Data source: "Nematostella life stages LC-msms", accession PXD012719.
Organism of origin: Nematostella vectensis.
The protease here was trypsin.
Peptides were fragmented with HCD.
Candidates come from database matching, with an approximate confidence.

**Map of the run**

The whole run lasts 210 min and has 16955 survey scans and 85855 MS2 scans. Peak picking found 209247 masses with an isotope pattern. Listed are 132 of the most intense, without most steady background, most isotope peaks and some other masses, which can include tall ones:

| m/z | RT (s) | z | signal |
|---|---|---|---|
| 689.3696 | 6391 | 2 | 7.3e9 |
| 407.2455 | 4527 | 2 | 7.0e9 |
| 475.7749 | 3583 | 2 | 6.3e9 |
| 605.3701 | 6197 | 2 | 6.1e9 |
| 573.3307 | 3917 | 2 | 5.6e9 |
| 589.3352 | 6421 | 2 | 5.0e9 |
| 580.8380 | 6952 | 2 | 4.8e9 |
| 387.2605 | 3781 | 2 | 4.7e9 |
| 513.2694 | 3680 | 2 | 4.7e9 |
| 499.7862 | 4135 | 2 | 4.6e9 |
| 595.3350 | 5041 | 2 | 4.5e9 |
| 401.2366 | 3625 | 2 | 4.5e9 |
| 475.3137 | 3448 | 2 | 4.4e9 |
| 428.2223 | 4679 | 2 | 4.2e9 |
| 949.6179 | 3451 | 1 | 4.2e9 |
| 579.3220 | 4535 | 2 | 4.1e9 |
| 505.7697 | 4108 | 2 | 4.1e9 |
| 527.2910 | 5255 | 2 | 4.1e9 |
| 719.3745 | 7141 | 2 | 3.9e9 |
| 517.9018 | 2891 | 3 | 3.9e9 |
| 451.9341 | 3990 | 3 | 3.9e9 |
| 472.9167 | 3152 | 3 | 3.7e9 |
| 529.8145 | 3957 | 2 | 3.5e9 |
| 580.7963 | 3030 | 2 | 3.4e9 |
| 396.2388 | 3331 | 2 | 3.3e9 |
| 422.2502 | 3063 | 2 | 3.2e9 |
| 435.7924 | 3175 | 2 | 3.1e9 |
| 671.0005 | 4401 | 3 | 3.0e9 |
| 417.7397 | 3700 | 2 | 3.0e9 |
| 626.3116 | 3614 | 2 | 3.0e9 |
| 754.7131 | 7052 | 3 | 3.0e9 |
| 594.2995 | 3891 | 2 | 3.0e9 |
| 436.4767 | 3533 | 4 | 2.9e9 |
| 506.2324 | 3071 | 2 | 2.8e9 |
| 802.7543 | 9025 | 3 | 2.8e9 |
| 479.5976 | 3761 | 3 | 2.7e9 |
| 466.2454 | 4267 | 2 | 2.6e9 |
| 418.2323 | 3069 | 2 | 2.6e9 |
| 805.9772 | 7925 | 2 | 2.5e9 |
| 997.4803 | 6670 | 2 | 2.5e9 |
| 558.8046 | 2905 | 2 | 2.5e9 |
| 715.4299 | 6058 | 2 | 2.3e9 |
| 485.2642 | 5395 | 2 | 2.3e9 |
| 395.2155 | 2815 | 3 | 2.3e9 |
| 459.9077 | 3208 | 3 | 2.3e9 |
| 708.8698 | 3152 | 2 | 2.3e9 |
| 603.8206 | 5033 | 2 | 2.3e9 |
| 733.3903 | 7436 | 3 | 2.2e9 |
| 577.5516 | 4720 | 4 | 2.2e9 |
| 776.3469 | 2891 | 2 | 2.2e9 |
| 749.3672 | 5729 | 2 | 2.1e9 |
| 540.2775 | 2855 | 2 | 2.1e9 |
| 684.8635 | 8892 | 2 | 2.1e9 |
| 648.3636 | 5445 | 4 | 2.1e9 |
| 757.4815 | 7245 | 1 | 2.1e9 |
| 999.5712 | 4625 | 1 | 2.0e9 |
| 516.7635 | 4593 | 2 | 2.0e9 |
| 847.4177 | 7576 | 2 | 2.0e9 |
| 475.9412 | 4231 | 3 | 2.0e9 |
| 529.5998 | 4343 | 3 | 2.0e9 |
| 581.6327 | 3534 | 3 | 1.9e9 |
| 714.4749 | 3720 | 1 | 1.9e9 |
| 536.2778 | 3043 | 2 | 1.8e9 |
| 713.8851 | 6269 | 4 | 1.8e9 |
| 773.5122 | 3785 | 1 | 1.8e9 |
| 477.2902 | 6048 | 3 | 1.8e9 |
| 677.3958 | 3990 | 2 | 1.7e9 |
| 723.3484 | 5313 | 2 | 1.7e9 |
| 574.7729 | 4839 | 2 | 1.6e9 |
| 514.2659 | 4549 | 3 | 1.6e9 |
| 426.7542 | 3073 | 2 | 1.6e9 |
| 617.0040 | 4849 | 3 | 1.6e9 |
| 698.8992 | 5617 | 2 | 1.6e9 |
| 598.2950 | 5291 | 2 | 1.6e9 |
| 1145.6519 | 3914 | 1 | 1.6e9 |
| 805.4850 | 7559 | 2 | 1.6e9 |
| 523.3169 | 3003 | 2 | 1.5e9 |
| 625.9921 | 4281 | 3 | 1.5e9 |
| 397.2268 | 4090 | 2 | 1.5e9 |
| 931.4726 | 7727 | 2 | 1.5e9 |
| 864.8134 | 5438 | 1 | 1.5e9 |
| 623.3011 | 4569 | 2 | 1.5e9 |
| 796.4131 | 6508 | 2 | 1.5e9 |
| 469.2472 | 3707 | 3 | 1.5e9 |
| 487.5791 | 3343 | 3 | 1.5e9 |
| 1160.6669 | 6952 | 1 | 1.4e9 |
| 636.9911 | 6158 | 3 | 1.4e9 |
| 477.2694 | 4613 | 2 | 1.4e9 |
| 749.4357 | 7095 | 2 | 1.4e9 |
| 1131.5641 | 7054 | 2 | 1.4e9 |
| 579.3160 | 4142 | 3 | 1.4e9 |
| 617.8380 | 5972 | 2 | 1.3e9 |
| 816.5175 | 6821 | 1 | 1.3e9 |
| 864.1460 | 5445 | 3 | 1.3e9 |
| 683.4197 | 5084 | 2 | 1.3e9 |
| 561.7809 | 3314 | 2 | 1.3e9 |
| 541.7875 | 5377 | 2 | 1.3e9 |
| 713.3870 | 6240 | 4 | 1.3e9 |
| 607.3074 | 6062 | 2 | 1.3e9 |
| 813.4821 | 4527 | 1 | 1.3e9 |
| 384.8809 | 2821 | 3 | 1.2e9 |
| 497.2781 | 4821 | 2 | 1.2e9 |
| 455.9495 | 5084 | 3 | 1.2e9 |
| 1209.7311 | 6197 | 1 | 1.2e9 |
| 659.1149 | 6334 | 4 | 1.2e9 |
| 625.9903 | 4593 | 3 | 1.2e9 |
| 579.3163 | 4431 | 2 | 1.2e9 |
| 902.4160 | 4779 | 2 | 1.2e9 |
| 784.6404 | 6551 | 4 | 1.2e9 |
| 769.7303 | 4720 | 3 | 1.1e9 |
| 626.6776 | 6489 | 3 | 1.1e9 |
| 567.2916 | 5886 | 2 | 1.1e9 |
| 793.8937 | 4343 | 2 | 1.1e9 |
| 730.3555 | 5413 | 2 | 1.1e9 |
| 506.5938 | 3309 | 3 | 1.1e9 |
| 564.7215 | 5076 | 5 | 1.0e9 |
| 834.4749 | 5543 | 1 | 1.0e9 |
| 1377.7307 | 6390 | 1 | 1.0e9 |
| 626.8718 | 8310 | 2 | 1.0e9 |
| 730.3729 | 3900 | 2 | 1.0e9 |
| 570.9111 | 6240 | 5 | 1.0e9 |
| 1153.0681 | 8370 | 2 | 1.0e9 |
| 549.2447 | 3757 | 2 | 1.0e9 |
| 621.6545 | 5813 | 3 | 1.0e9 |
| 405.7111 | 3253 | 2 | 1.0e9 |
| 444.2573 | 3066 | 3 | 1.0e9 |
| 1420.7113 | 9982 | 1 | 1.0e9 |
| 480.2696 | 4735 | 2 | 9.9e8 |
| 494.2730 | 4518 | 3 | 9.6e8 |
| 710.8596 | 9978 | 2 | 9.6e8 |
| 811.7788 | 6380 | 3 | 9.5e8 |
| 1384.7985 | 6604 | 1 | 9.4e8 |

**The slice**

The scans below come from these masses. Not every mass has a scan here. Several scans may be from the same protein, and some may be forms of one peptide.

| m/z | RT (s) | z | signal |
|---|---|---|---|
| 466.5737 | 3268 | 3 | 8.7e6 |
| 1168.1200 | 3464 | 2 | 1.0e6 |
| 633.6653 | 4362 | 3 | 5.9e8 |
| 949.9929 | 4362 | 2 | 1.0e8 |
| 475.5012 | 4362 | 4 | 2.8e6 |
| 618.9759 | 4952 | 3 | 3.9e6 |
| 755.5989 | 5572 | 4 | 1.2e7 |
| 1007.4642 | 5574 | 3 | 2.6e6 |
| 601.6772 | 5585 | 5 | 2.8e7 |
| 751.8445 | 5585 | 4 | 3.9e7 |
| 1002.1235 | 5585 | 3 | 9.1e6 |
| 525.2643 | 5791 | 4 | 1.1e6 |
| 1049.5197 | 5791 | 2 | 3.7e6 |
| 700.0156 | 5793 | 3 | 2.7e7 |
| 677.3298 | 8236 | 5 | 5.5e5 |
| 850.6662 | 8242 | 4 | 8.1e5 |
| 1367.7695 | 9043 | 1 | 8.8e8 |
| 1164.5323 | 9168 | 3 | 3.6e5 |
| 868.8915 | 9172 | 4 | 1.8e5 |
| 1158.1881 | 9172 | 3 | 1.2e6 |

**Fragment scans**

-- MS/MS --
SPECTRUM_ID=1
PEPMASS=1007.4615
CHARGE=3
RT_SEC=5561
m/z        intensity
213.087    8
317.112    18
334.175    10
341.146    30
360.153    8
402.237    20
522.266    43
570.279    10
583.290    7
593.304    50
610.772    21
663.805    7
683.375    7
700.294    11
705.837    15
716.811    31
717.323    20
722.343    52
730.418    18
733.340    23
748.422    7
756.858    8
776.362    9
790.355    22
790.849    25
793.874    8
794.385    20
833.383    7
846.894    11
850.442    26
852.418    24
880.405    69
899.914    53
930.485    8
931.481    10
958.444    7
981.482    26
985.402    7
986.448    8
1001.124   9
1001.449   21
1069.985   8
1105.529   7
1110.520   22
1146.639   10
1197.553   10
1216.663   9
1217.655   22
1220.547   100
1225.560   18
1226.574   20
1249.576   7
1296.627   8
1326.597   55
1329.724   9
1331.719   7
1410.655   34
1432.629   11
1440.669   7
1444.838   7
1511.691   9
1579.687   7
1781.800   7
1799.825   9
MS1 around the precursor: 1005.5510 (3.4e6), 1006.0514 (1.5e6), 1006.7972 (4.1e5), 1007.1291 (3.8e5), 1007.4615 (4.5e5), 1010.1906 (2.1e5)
Interpreted peaks: 522.266 = y(4) | 593.304 = y(5) +A | 570.279 = b(4) | 733.340 = b(5) +Y | 880.405 = b(6) +F | 1105.529 = b(8) +PQ | 1220.547 = b(9) +D | 610.772 = b(9)++ | 1432.629 = b(11) +PD | 716.811 = b(11)++ | 1579.687 = b(12) +F | 790.355 = b(12)++ | 846.894 = b(13)++ +I | 852.418 = a(6) | 1001.449 = precursor-H2O+++ | 341.146 = int(PQD) | 360.153 = int(PDF) | 700.294 = int(PQDPDF)
Suggested sequence: FREHYFPQDPDFITDEM[Oxidation]KDAPSYR, 90%
Protein: a variant or close relative of Uncharacterized protein (NEMVEDRAFT_v1g60452, A7T4G1)

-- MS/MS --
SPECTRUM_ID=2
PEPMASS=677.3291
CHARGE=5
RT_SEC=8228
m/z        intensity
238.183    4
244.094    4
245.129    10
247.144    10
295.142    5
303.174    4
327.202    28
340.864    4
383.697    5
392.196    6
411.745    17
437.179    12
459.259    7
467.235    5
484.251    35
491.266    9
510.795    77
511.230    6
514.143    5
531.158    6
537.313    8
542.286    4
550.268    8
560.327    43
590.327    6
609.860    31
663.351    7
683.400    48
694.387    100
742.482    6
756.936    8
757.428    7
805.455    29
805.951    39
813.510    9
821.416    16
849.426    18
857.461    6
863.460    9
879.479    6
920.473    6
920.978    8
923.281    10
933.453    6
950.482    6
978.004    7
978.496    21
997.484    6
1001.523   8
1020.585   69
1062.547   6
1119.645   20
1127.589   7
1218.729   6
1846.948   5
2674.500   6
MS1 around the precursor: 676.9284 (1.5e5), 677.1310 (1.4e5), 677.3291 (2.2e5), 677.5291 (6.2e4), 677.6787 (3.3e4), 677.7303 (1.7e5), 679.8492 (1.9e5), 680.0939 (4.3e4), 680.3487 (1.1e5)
Interpreted peaks: 484.251 = y(4) | 694.387 = y(6) +PL | 411.745 = y(7)++ +K | 1020.585 = y(9) +PT | 510.795 = y(9)++ | 340.864 = y(9)+++ | 1119.645 = y(10) +V | 560.327 = y(10)++ | 1218.729 = y(11) +V | 609.860 = y(11)++ | 683.400 = y(12)++ +F | 756.936 = y(13)++ +F | 805.455 = y(14)++ +P | 537.313 = y(14)+++ | 920.473 = y(16)++ +DD | 978.004 = y(17)++ +D | 550.268 = b(4) | 663.351 = b(5) +L | 849.426 = b(6) +W | 950.482 = b(7) +T | 244.094 = int(QD) | 245.129 = int(PF) | 247.144 = int(FV) | 295.142 = int(FF) | 327.202 = int(PTK) | 392.196 = int(PFF) | 491.266 = int(PFFV) | 805.951 = y(14)++ M+1 | 920.978 = y(16)++ M+1
Suggested sequence: LLYC[Carbamidomethyl]LWTC[Carbamidomethyl]MGQDDDPFFVVPTKPLPPDR picked at isotope +2, 98%
Protein: a variant or close relative of Uncharacterized protein (NEMVEDRAFT_v1g60452, A7T4G1)

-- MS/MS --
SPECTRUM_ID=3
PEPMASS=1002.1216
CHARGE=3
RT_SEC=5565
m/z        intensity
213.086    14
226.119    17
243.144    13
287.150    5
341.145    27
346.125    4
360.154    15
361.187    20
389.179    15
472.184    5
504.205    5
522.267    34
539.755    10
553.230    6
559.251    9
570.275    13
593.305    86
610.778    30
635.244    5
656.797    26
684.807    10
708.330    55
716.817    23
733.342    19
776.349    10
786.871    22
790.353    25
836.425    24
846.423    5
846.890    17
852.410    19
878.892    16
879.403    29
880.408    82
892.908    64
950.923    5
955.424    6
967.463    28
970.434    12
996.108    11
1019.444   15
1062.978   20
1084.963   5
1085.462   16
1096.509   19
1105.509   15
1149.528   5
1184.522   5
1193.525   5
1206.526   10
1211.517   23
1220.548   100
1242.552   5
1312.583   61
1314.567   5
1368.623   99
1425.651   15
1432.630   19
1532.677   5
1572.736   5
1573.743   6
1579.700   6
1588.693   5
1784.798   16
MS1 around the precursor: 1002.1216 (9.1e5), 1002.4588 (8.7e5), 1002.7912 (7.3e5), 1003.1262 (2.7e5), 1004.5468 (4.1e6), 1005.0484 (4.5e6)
Against scan 1, the neutral mass is about 16.02 Da lighter. Shared peaks include scan 1's b(9)++, b(11), b(11)++, b(12), b(12)++, b(13)++, y(4) and y(5).
Interpreted peaks: 522.267 = y(4) | 593.305 = y(5) +A | 708.330 = y(6) +D | 836.425 = y(7) +K | 967.463 = y(8) +M | 1096.509 = y(9) +E | 1312.583 = y(11) +TD | 656.797 = y(11)++ | 1425.651 = y(12) +I | 1572.736 = y(13) +F | 786.871 = y(13)++ | 1784.798 = y(15) +PD | 892.908 = y(15)++ | 1062.978 = y(18)++ +PQD | 570.275 = b(4) | 733.342 = b(5) +Y | 880.408 = b(6) +F | 1105.509 = b(8) +PQ | 1220.548 = b(9) +D | 610.778 = b(9)++ | 1432.630 = b(11) +PD | 716.817 = b(11)++ | 1579.700 = b(12) +F | 790.353 = b(12)++ | 846.890 = b(13)++ +I | 1019.444 = b(16)++ +TDE | 1084.963 = b(17)++ +M | 1206.526 = b(19)++ +KD | 539.755 = y(9)-H2O++ | 1193.525 = y(10)-H2O | 287.150 = b(2)-NH3 | 852.410 = a(6) | 996.108 = precursor-H2O+++ | 213.086 = int(DP) | 226.119 = int(PQ) | 341.145 = int(PQD) | 346.125 = int(TDE) | 360.154 = int(PDF) | 1573.743 = y(13) M+1
Suggested sequence: FREHYFPQDPDFITDEMKDAPSYR, 99%
Protein: a variant or close relative of Uncharacterized protein (NEMVEDRAFT_v1g60452, A7T4G1)

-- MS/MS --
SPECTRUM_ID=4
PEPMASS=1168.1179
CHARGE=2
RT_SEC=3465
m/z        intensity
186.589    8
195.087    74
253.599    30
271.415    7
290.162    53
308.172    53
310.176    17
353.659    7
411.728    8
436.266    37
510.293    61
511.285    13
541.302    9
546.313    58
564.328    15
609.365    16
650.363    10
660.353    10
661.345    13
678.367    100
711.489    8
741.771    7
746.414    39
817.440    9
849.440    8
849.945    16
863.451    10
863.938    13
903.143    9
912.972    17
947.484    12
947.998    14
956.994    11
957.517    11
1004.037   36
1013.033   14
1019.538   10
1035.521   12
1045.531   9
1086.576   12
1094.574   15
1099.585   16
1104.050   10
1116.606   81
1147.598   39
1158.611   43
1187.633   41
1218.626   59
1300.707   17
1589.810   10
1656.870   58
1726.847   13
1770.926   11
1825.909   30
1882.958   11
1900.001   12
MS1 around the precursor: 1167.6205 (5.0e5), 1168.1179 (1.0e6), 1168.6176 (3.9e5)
Interpreted peaks: 310.176 = y(2) +YK | 510.293 = y(4) +SL | 609.365 = y(5) +V | 746.414 = y(6) +H | 1019.538 = y(9) +TTA | 1116.606 = y(10) +P | 1187.633 = y(11) +A | 1300.707 = y(12) +L | 1656.870 = y(15) +PC[Carbamidomethyl]V | 1770.926 = y(16) +N | 195.087 = b(2) +HG | 308.172 = b(3) +L | 436.266 = b(4) +K | 564.328 = b(5) +Q | 678.367 = b(6) +N | 1147.598 = b(10) | 1218.626 = b(11) +A | 863.451 = b(16)++ | 912.972 = b(17)++ +V | 1013.033 = b(19)++ +SL | 1094.574 = b(20)++ +Y | 1099.585 = y(10)-NH3 | 290.162 = b(3)-H2O | 546.313 = b(5)-H2O | 660.353 = b(6)-H2O | 661.345 = b(6)-NH3 | 947.484 = b(18)-H2O++ | 947.998 = b(18)-NH3++ | 1004.037 = b(19)-H2O++ | 1158.611 = precursor-H2O++
Suggested sequence: HGLKQNPC[Carbamidomethyl]VLAPTTAHVSLYK picked at isotope +1, 90%
Protein: a variant or close relative of Uncharacterized protein (NEMVEDRAFT_v1g60452, A7T4G1)

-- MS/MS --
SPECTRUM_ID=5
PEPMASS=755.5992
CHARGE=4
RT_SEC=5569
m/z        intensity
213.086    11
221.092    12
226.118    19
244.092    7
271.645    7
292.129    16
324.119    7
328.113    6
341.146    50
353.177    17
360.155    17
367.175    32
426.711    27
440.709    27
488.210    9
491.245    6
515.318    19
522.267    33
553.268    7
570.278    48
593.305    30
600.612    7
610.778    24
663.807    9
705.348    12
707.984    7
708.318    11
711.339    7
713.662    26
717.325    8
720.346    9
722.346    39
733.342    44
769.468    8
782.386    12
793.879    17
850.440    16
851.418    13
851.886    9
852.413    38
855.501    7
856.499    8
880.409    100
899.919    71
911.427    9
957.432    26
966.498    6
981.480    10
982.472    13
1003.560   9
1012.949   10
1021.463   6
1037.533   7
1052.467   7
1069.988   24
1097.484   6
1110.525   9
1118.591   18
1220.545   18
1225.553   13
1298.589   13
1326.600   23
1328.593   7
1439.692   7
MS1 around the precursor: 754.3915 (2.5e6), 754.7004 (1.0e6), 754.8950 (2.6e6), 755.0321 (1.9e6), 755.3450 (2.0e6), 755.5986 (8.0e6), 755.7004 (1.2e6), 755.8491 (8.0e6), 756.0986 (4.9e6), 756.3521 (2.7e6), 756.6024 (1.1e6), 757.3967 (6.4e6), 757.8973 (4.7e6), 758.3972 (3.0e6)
Interpreted peaks: 522.267 = y(4) | 593.305 = y(5) +A | 722.346 = y(6) +E | 850.440 = y(7) +K | 981.480 = y(8) +M | 491.245 = y(8)++ | 1110.525 = y(9) +E | 1225.553 = y(10) +D | 1326.600 = y(11) +T | 663.807 = y(11)++ | 1439.692 = y(12) +I | 720.346 = y(12)++ | 793.879 = y(13)++ +F | 899.919 = y(15)++ +PD | 957.432 = y(16)++ +D | 1021.463 = y(17)++ +Q | 1069.988 = y(18)++ +P | 713.662 = y(18)+++ | 570.278 = b(4) | 733.342 = b(5) +Y | 367.175 = b(5)++ | 880.409 = b(6) +F | 440.709 = b(6)++ | 553.268 = b(8)++ +PQ | 1220.545 = b(9) +D | 610.778 = b(9)++ | 711.339 = y(12)-H2O++ | 1012.949 = y(17)-NH3++ | 705.348 = a(5) | 852.413 = a(6) | 213.086 = int(DP) | 226.118 = int(PQ) | 244.092 = int(QD) | 328.113 = int(DPD) | 341.146 = int(PQD) | 360.155 = int(PDF) | 488.210 = int(FPQD)
Suggested sequence: FREHYFPQDPDFITDEMKEAPSYR picked at isotope +1, 99%
Protein: Uncharacterized protein (NEMVEDRAFT_v1g60452, A7T4G1)

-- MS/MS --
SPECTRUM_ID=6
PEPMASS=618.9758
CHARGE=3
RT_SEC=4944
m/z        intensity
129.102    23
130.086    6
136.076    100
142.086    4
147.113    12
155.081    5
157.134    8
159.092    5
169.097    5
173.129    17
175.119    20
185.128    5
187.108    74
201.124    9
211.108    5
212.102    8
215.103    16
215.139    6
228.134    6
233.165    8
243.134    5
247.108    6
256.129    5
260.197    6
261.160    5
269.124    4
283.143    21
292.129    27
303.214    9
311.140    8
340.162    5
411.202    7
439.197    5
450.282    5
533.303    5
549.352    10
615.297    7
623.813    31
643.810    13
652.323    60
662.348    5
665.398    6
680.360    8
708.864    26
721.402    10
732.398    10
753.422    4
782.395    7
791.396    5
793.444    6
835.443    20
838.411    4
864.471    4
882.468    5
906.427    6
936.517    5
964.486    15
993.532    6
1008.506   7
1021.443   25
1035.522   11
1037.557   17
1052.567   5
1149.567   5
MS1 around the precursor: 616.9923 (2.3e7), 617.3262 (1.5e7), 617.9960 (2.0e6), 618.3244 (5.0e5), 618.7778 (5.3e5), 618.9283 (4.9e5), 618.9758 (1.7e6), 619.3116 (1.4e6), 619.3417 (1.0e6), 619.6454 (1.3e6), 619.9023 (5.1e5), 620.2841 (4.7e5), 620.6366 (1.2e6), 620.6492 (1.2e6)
Interpreted peaks: 175.119 = y(1) +R | 303.214 = y(2) +K | 450.282 = y(3) +F | 549.352 = y(4) +V | 721.402 = y(6) +GD | 835.443 = y(7) +N | 964.486 = y(8) +E | 1035.522 = y(9) +A | 1149.567 = y(10) +N | 623.813 = y(11)++ +P | 652.323 = y(12)++ +G | 708.864 = y(13)++ +L | 782.395 = y(14)++ +F | 292.129 = b(2) +[Carbamidomethyl]-AY | 439.197 = b(3) +F | 615.297 = y(11)-NH3++ | 643.810 = y(12)-NH3++ | 411.202 = a(3) | 155.081 = int(GP) | 187.108 = int(DV-CO) | 212.102 = int(PN) | 215.103 = int(DV) | 233.165 = int(FL-CO) | 261.160 = int(FL) | 269.124 = int(GPN) | 283.143 = int(YF-CO) | 311.140 = int(YF) | 340.162 = int(GPNA) | 136.076 = immonium Y
Suggested sequence: [Carbamidomethyl]-AYFLGPNAENGDVFKR, 65%; else none of these, 35%
Protein: Uncharacterized protein (NEMVEDRAFT_v1g60452, A7T4G1), if the peptide is right

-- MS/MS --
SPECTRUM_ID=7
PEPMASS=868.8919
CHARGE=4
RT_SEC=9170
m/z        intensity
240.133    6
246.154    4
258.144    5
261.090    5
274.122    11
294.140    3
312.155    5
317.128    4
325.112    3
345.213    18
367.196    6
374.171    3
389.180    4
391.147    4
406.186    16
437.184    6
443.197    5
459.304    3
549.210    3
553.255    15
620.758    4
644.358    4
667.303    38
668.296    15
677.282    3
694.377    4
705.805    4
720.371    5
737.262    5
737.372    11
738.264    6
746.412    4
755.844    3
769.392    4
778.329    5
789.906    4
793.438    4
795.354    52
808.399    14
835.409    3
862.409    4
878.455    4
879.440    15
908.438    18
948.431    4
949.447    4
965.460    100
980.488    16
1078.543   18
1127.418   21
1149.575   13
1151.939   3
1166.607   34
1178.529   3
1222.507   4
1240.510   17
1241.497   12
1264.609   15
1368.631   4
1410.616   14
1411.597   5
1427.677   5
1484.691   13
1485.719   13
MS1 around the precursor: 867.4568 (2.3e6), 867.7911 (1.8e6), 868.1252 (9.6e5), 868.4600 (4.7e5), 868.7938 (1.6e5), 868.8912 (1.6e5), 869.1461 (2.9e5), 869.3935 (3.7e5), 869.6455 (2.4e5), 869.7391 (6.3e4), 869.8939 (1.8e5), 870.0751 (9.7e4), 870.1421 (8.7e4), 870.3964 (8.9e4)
Interpreted peaks: 246.154 = y(2) +AR | 406.186 = y(3) +C[Carbamidomethyl] | 553.255 = y(4) +F | 667.303 = y(5) +N | 795.354 = y(6) +Q | 908.438 = y(7) +I | 965.460 = y(8) +G | 1078.543 = y(9) +I | 1149.575 = y(10) +A | 1264.609 = y(11) +D | 1427.677 = y(12) +Y | 1484.691 = y(13) +G | 1368.631 = y(25)++ | 258.144 = b(3) +VSA | 389.180 = b(4) +M | 549.210 = b(5) +C[Carbamidomethyl] | 1127.418 = b(11) | 1240.510 = b(12) +L | 1410.616 = b(14) +LG | 778.329 = y(6)-NH3 | 948.431 = y(8)-NH3 | 240.133 = b(3)-H2O | 1222.507 = b(12)-H2O | 317.128 = int(MAN) | 391.147 = int(TSSD)
Suggested sequence: VSAMC[Carbamidomethyl]GMTSSDLLGVMANYGYDAIGIQNFC[Carbamidomethyl]AR, 99%
Protein: a variant or close relative of Uncharacterized protein (NEMVEDRAFT_v1g60452, A7T4G1)
Probable co-eluting peptide: LC[Carbamidomethyl]YVALDFEQEMQTAASSSSIEK, 3+, precursor 869.74. Ions: 274.122 = b(2) | 437.184 = b(3) | 720.371 = b(6) | 808.399 = y(8) | 879.440 = y(9) | 980.488 = y(10)

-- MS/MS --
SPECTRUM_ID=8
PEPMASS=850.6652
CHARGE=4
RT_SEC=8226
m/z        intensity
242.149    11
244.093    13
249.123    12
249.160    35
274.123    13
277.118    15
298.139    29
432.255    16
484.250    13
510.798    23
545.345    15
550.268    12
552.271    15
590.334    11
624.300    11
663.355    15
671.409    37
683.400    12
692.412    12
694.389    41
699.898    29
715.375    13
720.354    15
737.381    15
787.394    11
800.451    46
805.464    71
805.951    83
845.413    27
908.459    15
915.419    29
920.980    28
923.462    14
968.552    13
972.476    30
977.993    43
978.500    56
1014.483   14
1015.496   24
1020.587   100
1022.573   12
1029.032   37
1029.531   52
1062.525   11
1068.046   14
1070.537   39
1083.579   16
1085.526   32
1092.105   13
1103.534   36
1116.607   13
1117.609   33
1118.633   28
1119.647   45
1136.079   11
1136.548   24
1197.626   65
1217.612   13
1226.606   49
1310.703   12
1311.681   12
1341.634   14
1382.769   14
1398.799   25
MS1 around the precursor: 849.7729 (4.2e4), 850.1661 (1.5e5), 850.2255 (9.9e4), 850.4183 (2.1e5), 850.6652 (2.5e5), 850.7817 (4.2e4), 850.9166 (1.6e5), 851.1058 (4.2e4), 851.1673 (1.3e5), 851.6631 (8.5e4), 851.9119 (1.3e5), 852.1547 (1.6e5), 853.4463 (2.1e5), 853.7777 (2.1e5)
Interpreted peaks: 484.250 = y(4) | 694.389 = y(6) +PL | 1020.587 = y(9) +PTK | 510.798 = y(9)++ | 1119.647 = y(10) +V | 683.400 = y(12)++ +FV | 805.464 = y(14)++ +PF | 977.993 = y(17)++ +DDD | 1070.537 = y(19)++ +GQ | 550.268 = b(4) | 663.355 = b(5) +L | 845.413 = precursor-H2O++++ | 590.334 = int(PFFVV) | 978.500 = y(17)++ M+1
Suggested sequence: LLYC[Carbamidomethyl]LWTC[Carbamidomethyl]M[Oxidation]GQDDDPFFVVPTKPLPPDR picked at isotope +3, 90%
Protein: a variant or close relative of Uncharacterized protein (NEMVEDRAFT_v1g60452, A7T4G1)

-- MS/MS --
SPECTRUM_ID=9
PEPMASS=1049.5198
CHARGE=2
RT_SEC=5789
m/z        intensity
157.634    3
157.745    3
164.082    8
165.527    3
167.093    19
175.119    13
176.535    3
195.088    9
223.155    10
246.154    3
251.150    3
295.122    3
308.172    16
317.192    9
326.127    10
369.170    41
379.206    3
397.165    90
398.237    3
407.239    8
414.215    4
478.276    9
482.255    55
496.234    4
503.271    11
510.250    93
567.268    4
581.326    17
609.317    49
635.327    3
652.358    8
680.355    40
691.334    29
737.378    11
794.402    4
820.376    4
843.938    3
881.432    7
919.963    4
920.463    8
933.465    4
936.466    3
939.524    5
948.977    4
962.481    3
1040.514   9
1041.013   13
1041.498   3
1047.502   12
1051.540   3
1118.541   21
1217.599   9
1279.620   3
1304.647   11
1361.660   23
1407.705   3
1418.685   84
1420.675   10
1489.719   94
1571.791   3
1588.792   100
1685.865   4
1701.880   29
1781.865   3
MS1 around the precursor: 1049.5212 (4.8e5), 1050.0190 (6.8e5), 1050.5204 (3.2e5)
Interpreted peaks: 175.119 = y(1) +R | 246.154 = y(2) +A | 317.192 = y(3) +A | 503.271 = y(4) +W | 691.334 = y(6) +GM | 820.376 = y(7) +E | 933.465 = y(8) +I | 1047.502 = y(9) +N | 1118.541 = y(10) +A | 1217.599 = y(11) +V | 1304.647 = y(12) +S | 1361.660 = y(13) +G | 1418.685 = y(14) +G | 1489.719 = y(15) +A | 1588.792 = y(16) +V | 1701.880 = y(17) +I | 919.963 = y(18)++ +H | 397.165 = b(4) | 510.250 = b(5) +I | 609.317 = b(6) +V | 680.355 = b(7) +A | 737.378 = b(8) +G | 794.402 = b(9) +G | 881.432 = b(10) +S | 1051.540 = b(12) +VA | 1407.705 = b(15) +NIE | 1781.865 = b(18) +GMW | 369.170 = a(4) | 482.255 = a(5) | 581.326 = a(6) | 652.358 = a(7) | 1040.514 = precursor-H2O++ | 1041.013 = precursor-NH3++ | 167.093 = int(GH-CO) | 195.088 = int(GH) | 223.155 = int(HI-CO) | 251.150 = int(HI) | 308.172 = int(GHI) | 326.127 = int(MGH) | 398.237 = int(VANI) | 407.239 = int(GHIV) | 920.463 = y(18)++ M+1
Suggested sequence: AMGHIVAGGSVANIEGMWAAR, 99%
Protein: a variant or close relative of Uncharacterized protein (NEMVEDRAFT_v1g60452, A7T4G1)

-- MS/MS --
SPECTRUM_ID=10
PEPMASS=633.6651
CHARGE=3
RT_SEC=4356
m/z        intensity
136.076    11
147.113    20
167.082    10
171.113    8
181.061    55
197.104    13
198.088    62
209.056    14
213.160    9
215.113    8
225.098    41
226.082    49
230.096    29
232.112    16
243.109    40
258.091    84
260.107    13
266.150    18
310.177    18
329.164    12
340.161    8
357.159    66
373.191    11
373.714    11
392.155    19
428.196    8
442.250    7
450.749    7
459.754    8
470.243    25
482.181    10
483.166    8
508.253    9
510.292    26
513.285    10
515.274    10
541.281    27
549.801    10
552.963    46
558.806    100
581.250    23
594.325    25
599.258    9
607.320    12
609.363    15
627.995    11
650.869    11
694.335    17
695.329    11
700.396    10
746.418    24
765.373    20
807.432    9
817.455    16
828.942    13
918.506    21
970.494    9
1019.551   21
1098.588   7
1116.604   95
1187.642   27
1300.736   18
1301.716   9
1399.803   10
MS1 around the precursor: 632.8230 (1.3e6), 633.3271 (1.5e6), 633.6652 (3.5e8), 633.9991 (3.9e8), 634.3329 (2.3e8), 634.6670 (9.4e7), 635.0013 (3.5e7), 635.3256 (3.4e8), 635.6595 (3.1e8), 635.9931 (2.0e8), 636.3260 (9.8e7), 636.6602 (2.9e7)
Interpreted peaks: 147.113 = y(1) +K | 310.177 = y(2) +Y | 510.292 = y(4) +SL | 609.363 = y(5) +V | 746.418 = y(6) +H | 373.714 = y(6)++ | 817.455 = y(7) +A | 918.506 = y(8) +T | 459.754 = y(8)++ | 1019.551 = y(9) +T | 1116.604 = y(10) +P | 558.806 = y(10)++ | 1187.642 = y(11) +A | 594.325 = y(11)++ | 1300.736 = y(12) +L | 650.869 = y(12)++ | 1399.803 = y(13) +V | 700.396 = y(13)++ | 828.942 = y(15)++ +PC[Carbamidomethyl] | 552.963 = y(15)+++ | 243.109 = b(2) +QN | 340.161 = b(3) +P | 599.258 = b(5) +C[Carbamidomethyl]V | 450.749 = y(8)-H2O++ | 1098.588 = y(10)-H2O | 549.801 = y(10)-H2O++ | 225.098 = b(2)-H2O | 226.082 = b(2)-NH3 | 482.181 = b(4)-H2O | 483.166 = b(4)-NH3 | 581.250 = b(5)-H2O | 694.335 = b(6)-H2O | 765.373 = b(7)-H2O | 215.113 = a(2) | 627.995 = precursor-NH3+++ | 213.160 = int(VL) | 230.096 = int(PC[Carbamidomethyl]-CO) | 232.112 = int(C[Carbamidomethyl]V-CO) | 258.091 = int(PC[Carbamidomethyl]) | 260.107 = int(C[Carbamidomethyl]V) | 357.159 = int(PC[Carbamidomethyl]V) | 373.191 = int(C[Carbamidomethyl]VL) | 470.243 = int(PC[Carbamidomethyl]VL) | 508.253 = int(PTTAH) | 541.281 = int(PC[Carbamidomethyl]VLA) | 607.320 = int(PTTAHV) | 136.076 = immonium Y
Suggested sequence: QNPC[Carbamidomethyl]VLAPTTAHVSLYK, 99%
Protein: a variant or close relative of Uncharacterized protein (NEMVEDRAFT_v1g60452, A7T4G1)

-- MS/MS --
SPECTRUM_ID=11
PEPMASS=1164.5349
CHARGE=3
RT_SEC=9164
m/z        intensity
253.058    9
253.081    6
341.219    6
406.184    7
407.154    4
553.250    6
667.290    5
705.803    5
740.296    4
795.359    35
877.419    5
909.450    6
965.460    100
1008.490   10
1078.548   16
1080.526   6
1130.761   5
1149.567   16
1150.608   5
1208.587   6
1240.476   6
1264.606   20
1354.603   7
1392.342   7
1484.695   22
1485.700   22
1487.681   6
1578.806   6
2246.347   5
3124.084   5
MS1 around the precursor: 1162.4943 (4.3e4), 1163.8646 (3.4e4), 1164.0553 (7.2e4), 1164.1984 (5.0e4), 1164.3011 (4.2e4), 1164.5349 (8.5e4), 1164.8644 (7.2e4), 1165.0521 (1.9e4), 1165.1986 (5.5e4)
Interpreted peaks: 406.184 = y(3) +C[Carbamidomethyl]AR | 553.250 = y(4) +F | 667.290 = y(5) +N | 795.359 = y(6) +Q | 965.460 = y(8) +GI | 1078.548 = y(9) +I | 1149.567 = y(10) +A | 1264.606 = y(11) +D | 1484.695 = y(13) +GY | 407.154 = int(GYDA) | 1485.700 = y(13) M+1
Suggested sequence: VSAMC[Carbamidomethyl]GMTSSDLLGVM[Oxidation]ANYGYDAIGIQNFC[Carbamidomethyl]AR picked at isotope +3, 60%; else VSAM[Oxidation]C[Carbamidomethyl]GMTSSDLLGVMANYGYDAIGIQNFC[Carbamidomethyl]AR picked at isotope +3, 10%; else VSAMC[Carbamidomethyl]GM[Oxidation]TSSDLLGVMANYGYDAIGIQNFC[Carbamidomethyl]AR picked at isotope +3, 10%; else none of these, 20%
Protein: a variant or close relative of Uncharacterized protein (NEMVEDRAFT_v1g60452, A7T4G1)

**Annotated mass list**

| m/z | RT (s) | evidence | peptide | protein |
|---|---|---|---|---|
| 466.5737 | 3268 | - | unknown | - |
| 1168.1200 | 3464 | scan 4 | HGLKQNPC[Carbamidomethyl]VLAPTTAHVSLYK picked at isotope +1 | a variant or close relative of Uncharacterized protein (A7T4G1) |
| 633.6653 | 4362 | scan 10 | QNPC[Carbamidomethyl]VLAPTTAHVSLYK | a variant or close relative of Uncharacterized protein (A7T4G1) |
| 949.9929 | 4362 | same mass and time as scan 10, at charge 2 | QNPC[Carbamidomethyl]VLAPTTAHVSLYK | a variant or close relative of Uncharacterized protein (A7T4G1) |
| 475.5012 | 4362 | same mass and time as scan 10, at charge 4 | QNPC[Carbamidomethyl]VLAPTTAHVSLYK | a variant or close relative of Uncharacterized protein (A7T4G1) |
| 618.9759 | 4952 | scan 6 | [Carbamidomethyl]-AYFLGPNAENGDVFKR (uncertain) | Uncharacterized protein (A7T4G1), if the peptide is right |
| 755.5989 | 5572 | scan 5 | FREHYFPQDPDFITDEMKEAPSYR picked at isotope +1 | Uncharacterized protein (A7T4G1) |
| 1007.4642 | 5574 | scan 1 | FREHYFPQDPDFITDEM[Oxidation]KDAPSYR | a variant or close relative of Uncharacterized protein (A7T4G1) |
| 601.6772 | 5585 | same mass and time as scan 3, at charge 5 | FREHYFPQDPDFITDEMKDAPSYR | a variant or close relative of Uncharacterized protein (A7T4G1) |
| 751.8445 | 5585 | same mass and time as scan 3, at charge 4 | FREHYFPQDPDFITDEMKDAPSYR | a variant or close relative of Uncharacterized protein (A7T4G1) |
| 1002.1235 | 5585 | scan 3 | FREHYFPQDPDFITDEMKDAPSYR | a variant or close relative of Uncharacterized protein (A7T4G1) |
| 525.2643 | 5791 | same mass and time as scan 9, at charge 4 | AMGHIVAGGSVANIEGMWAAR | a variant or close relative of Uncharacterized protein (A7T4G1) |
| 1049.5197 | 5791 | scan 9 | AMGHIVAGGSVANIEGMWAAR | a variant or close relative of Uncharacterized protein (A7T4G1) |
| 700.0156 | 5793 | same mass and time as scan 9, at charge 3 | AMGHIVAGGSVANIEGMWAAR | a variant or close relative of Uncharacterized protein (A7T4G1) |
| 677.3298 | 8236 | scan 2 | LLYC[Carbamidomethyl]LWTC[Carbamidomethyl]MGQDDDPFFVVPTKPLPPDR picked at isotope +2 | a variant or close relative of Uncharacterized protein (A7T4G1) |
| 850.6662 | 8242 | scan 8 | LLYC[Carbamidomethyl]LWTC[Carbamidomethyl]M[Oxidation]GQDDDPFFVVPTKPLPPDR picked at isotope +3 | a variant or close relative of Uncharacterized protein (A7T4G1) |
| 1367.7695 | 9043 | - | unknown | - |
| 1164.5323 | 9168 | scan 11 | VSAMC[Carbamidomethyl]GMTSSDLLGVM[Oxidation]ANYGYDAIGIQNFC[Carbamidomethyl]AR picked at isotope +3 (site uncertain) | a variant or close relative of Uncharacterized protein (A7T4G1) |
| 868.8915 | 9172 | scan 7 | VSAMC[Carbamidomethyl]GMTSSDLLGVMANYGYDAIGIQNFC[Carbamidomethyl]AR | a variant or close relative of Uncharacterized protein (A7T4G1) |
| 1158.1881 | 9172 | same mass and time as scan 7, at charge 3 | VSAMC[Carbamidomethyl]GMTSSDLLGVMANYGYDAIGIQNFC[Carbamidomethyl]AR | a variant or close relative of Uncharacterized protein (A7T4G1) |

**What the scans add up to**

- Scans 1, 2, 3, 4, 5, 7, 8, 9, 10 and 11: 7 peptides of Uncharacterized protein (NEMVEDRAFT_v1g60452, A7T4G1) or of its close relatives. Scan 6 may belong here too.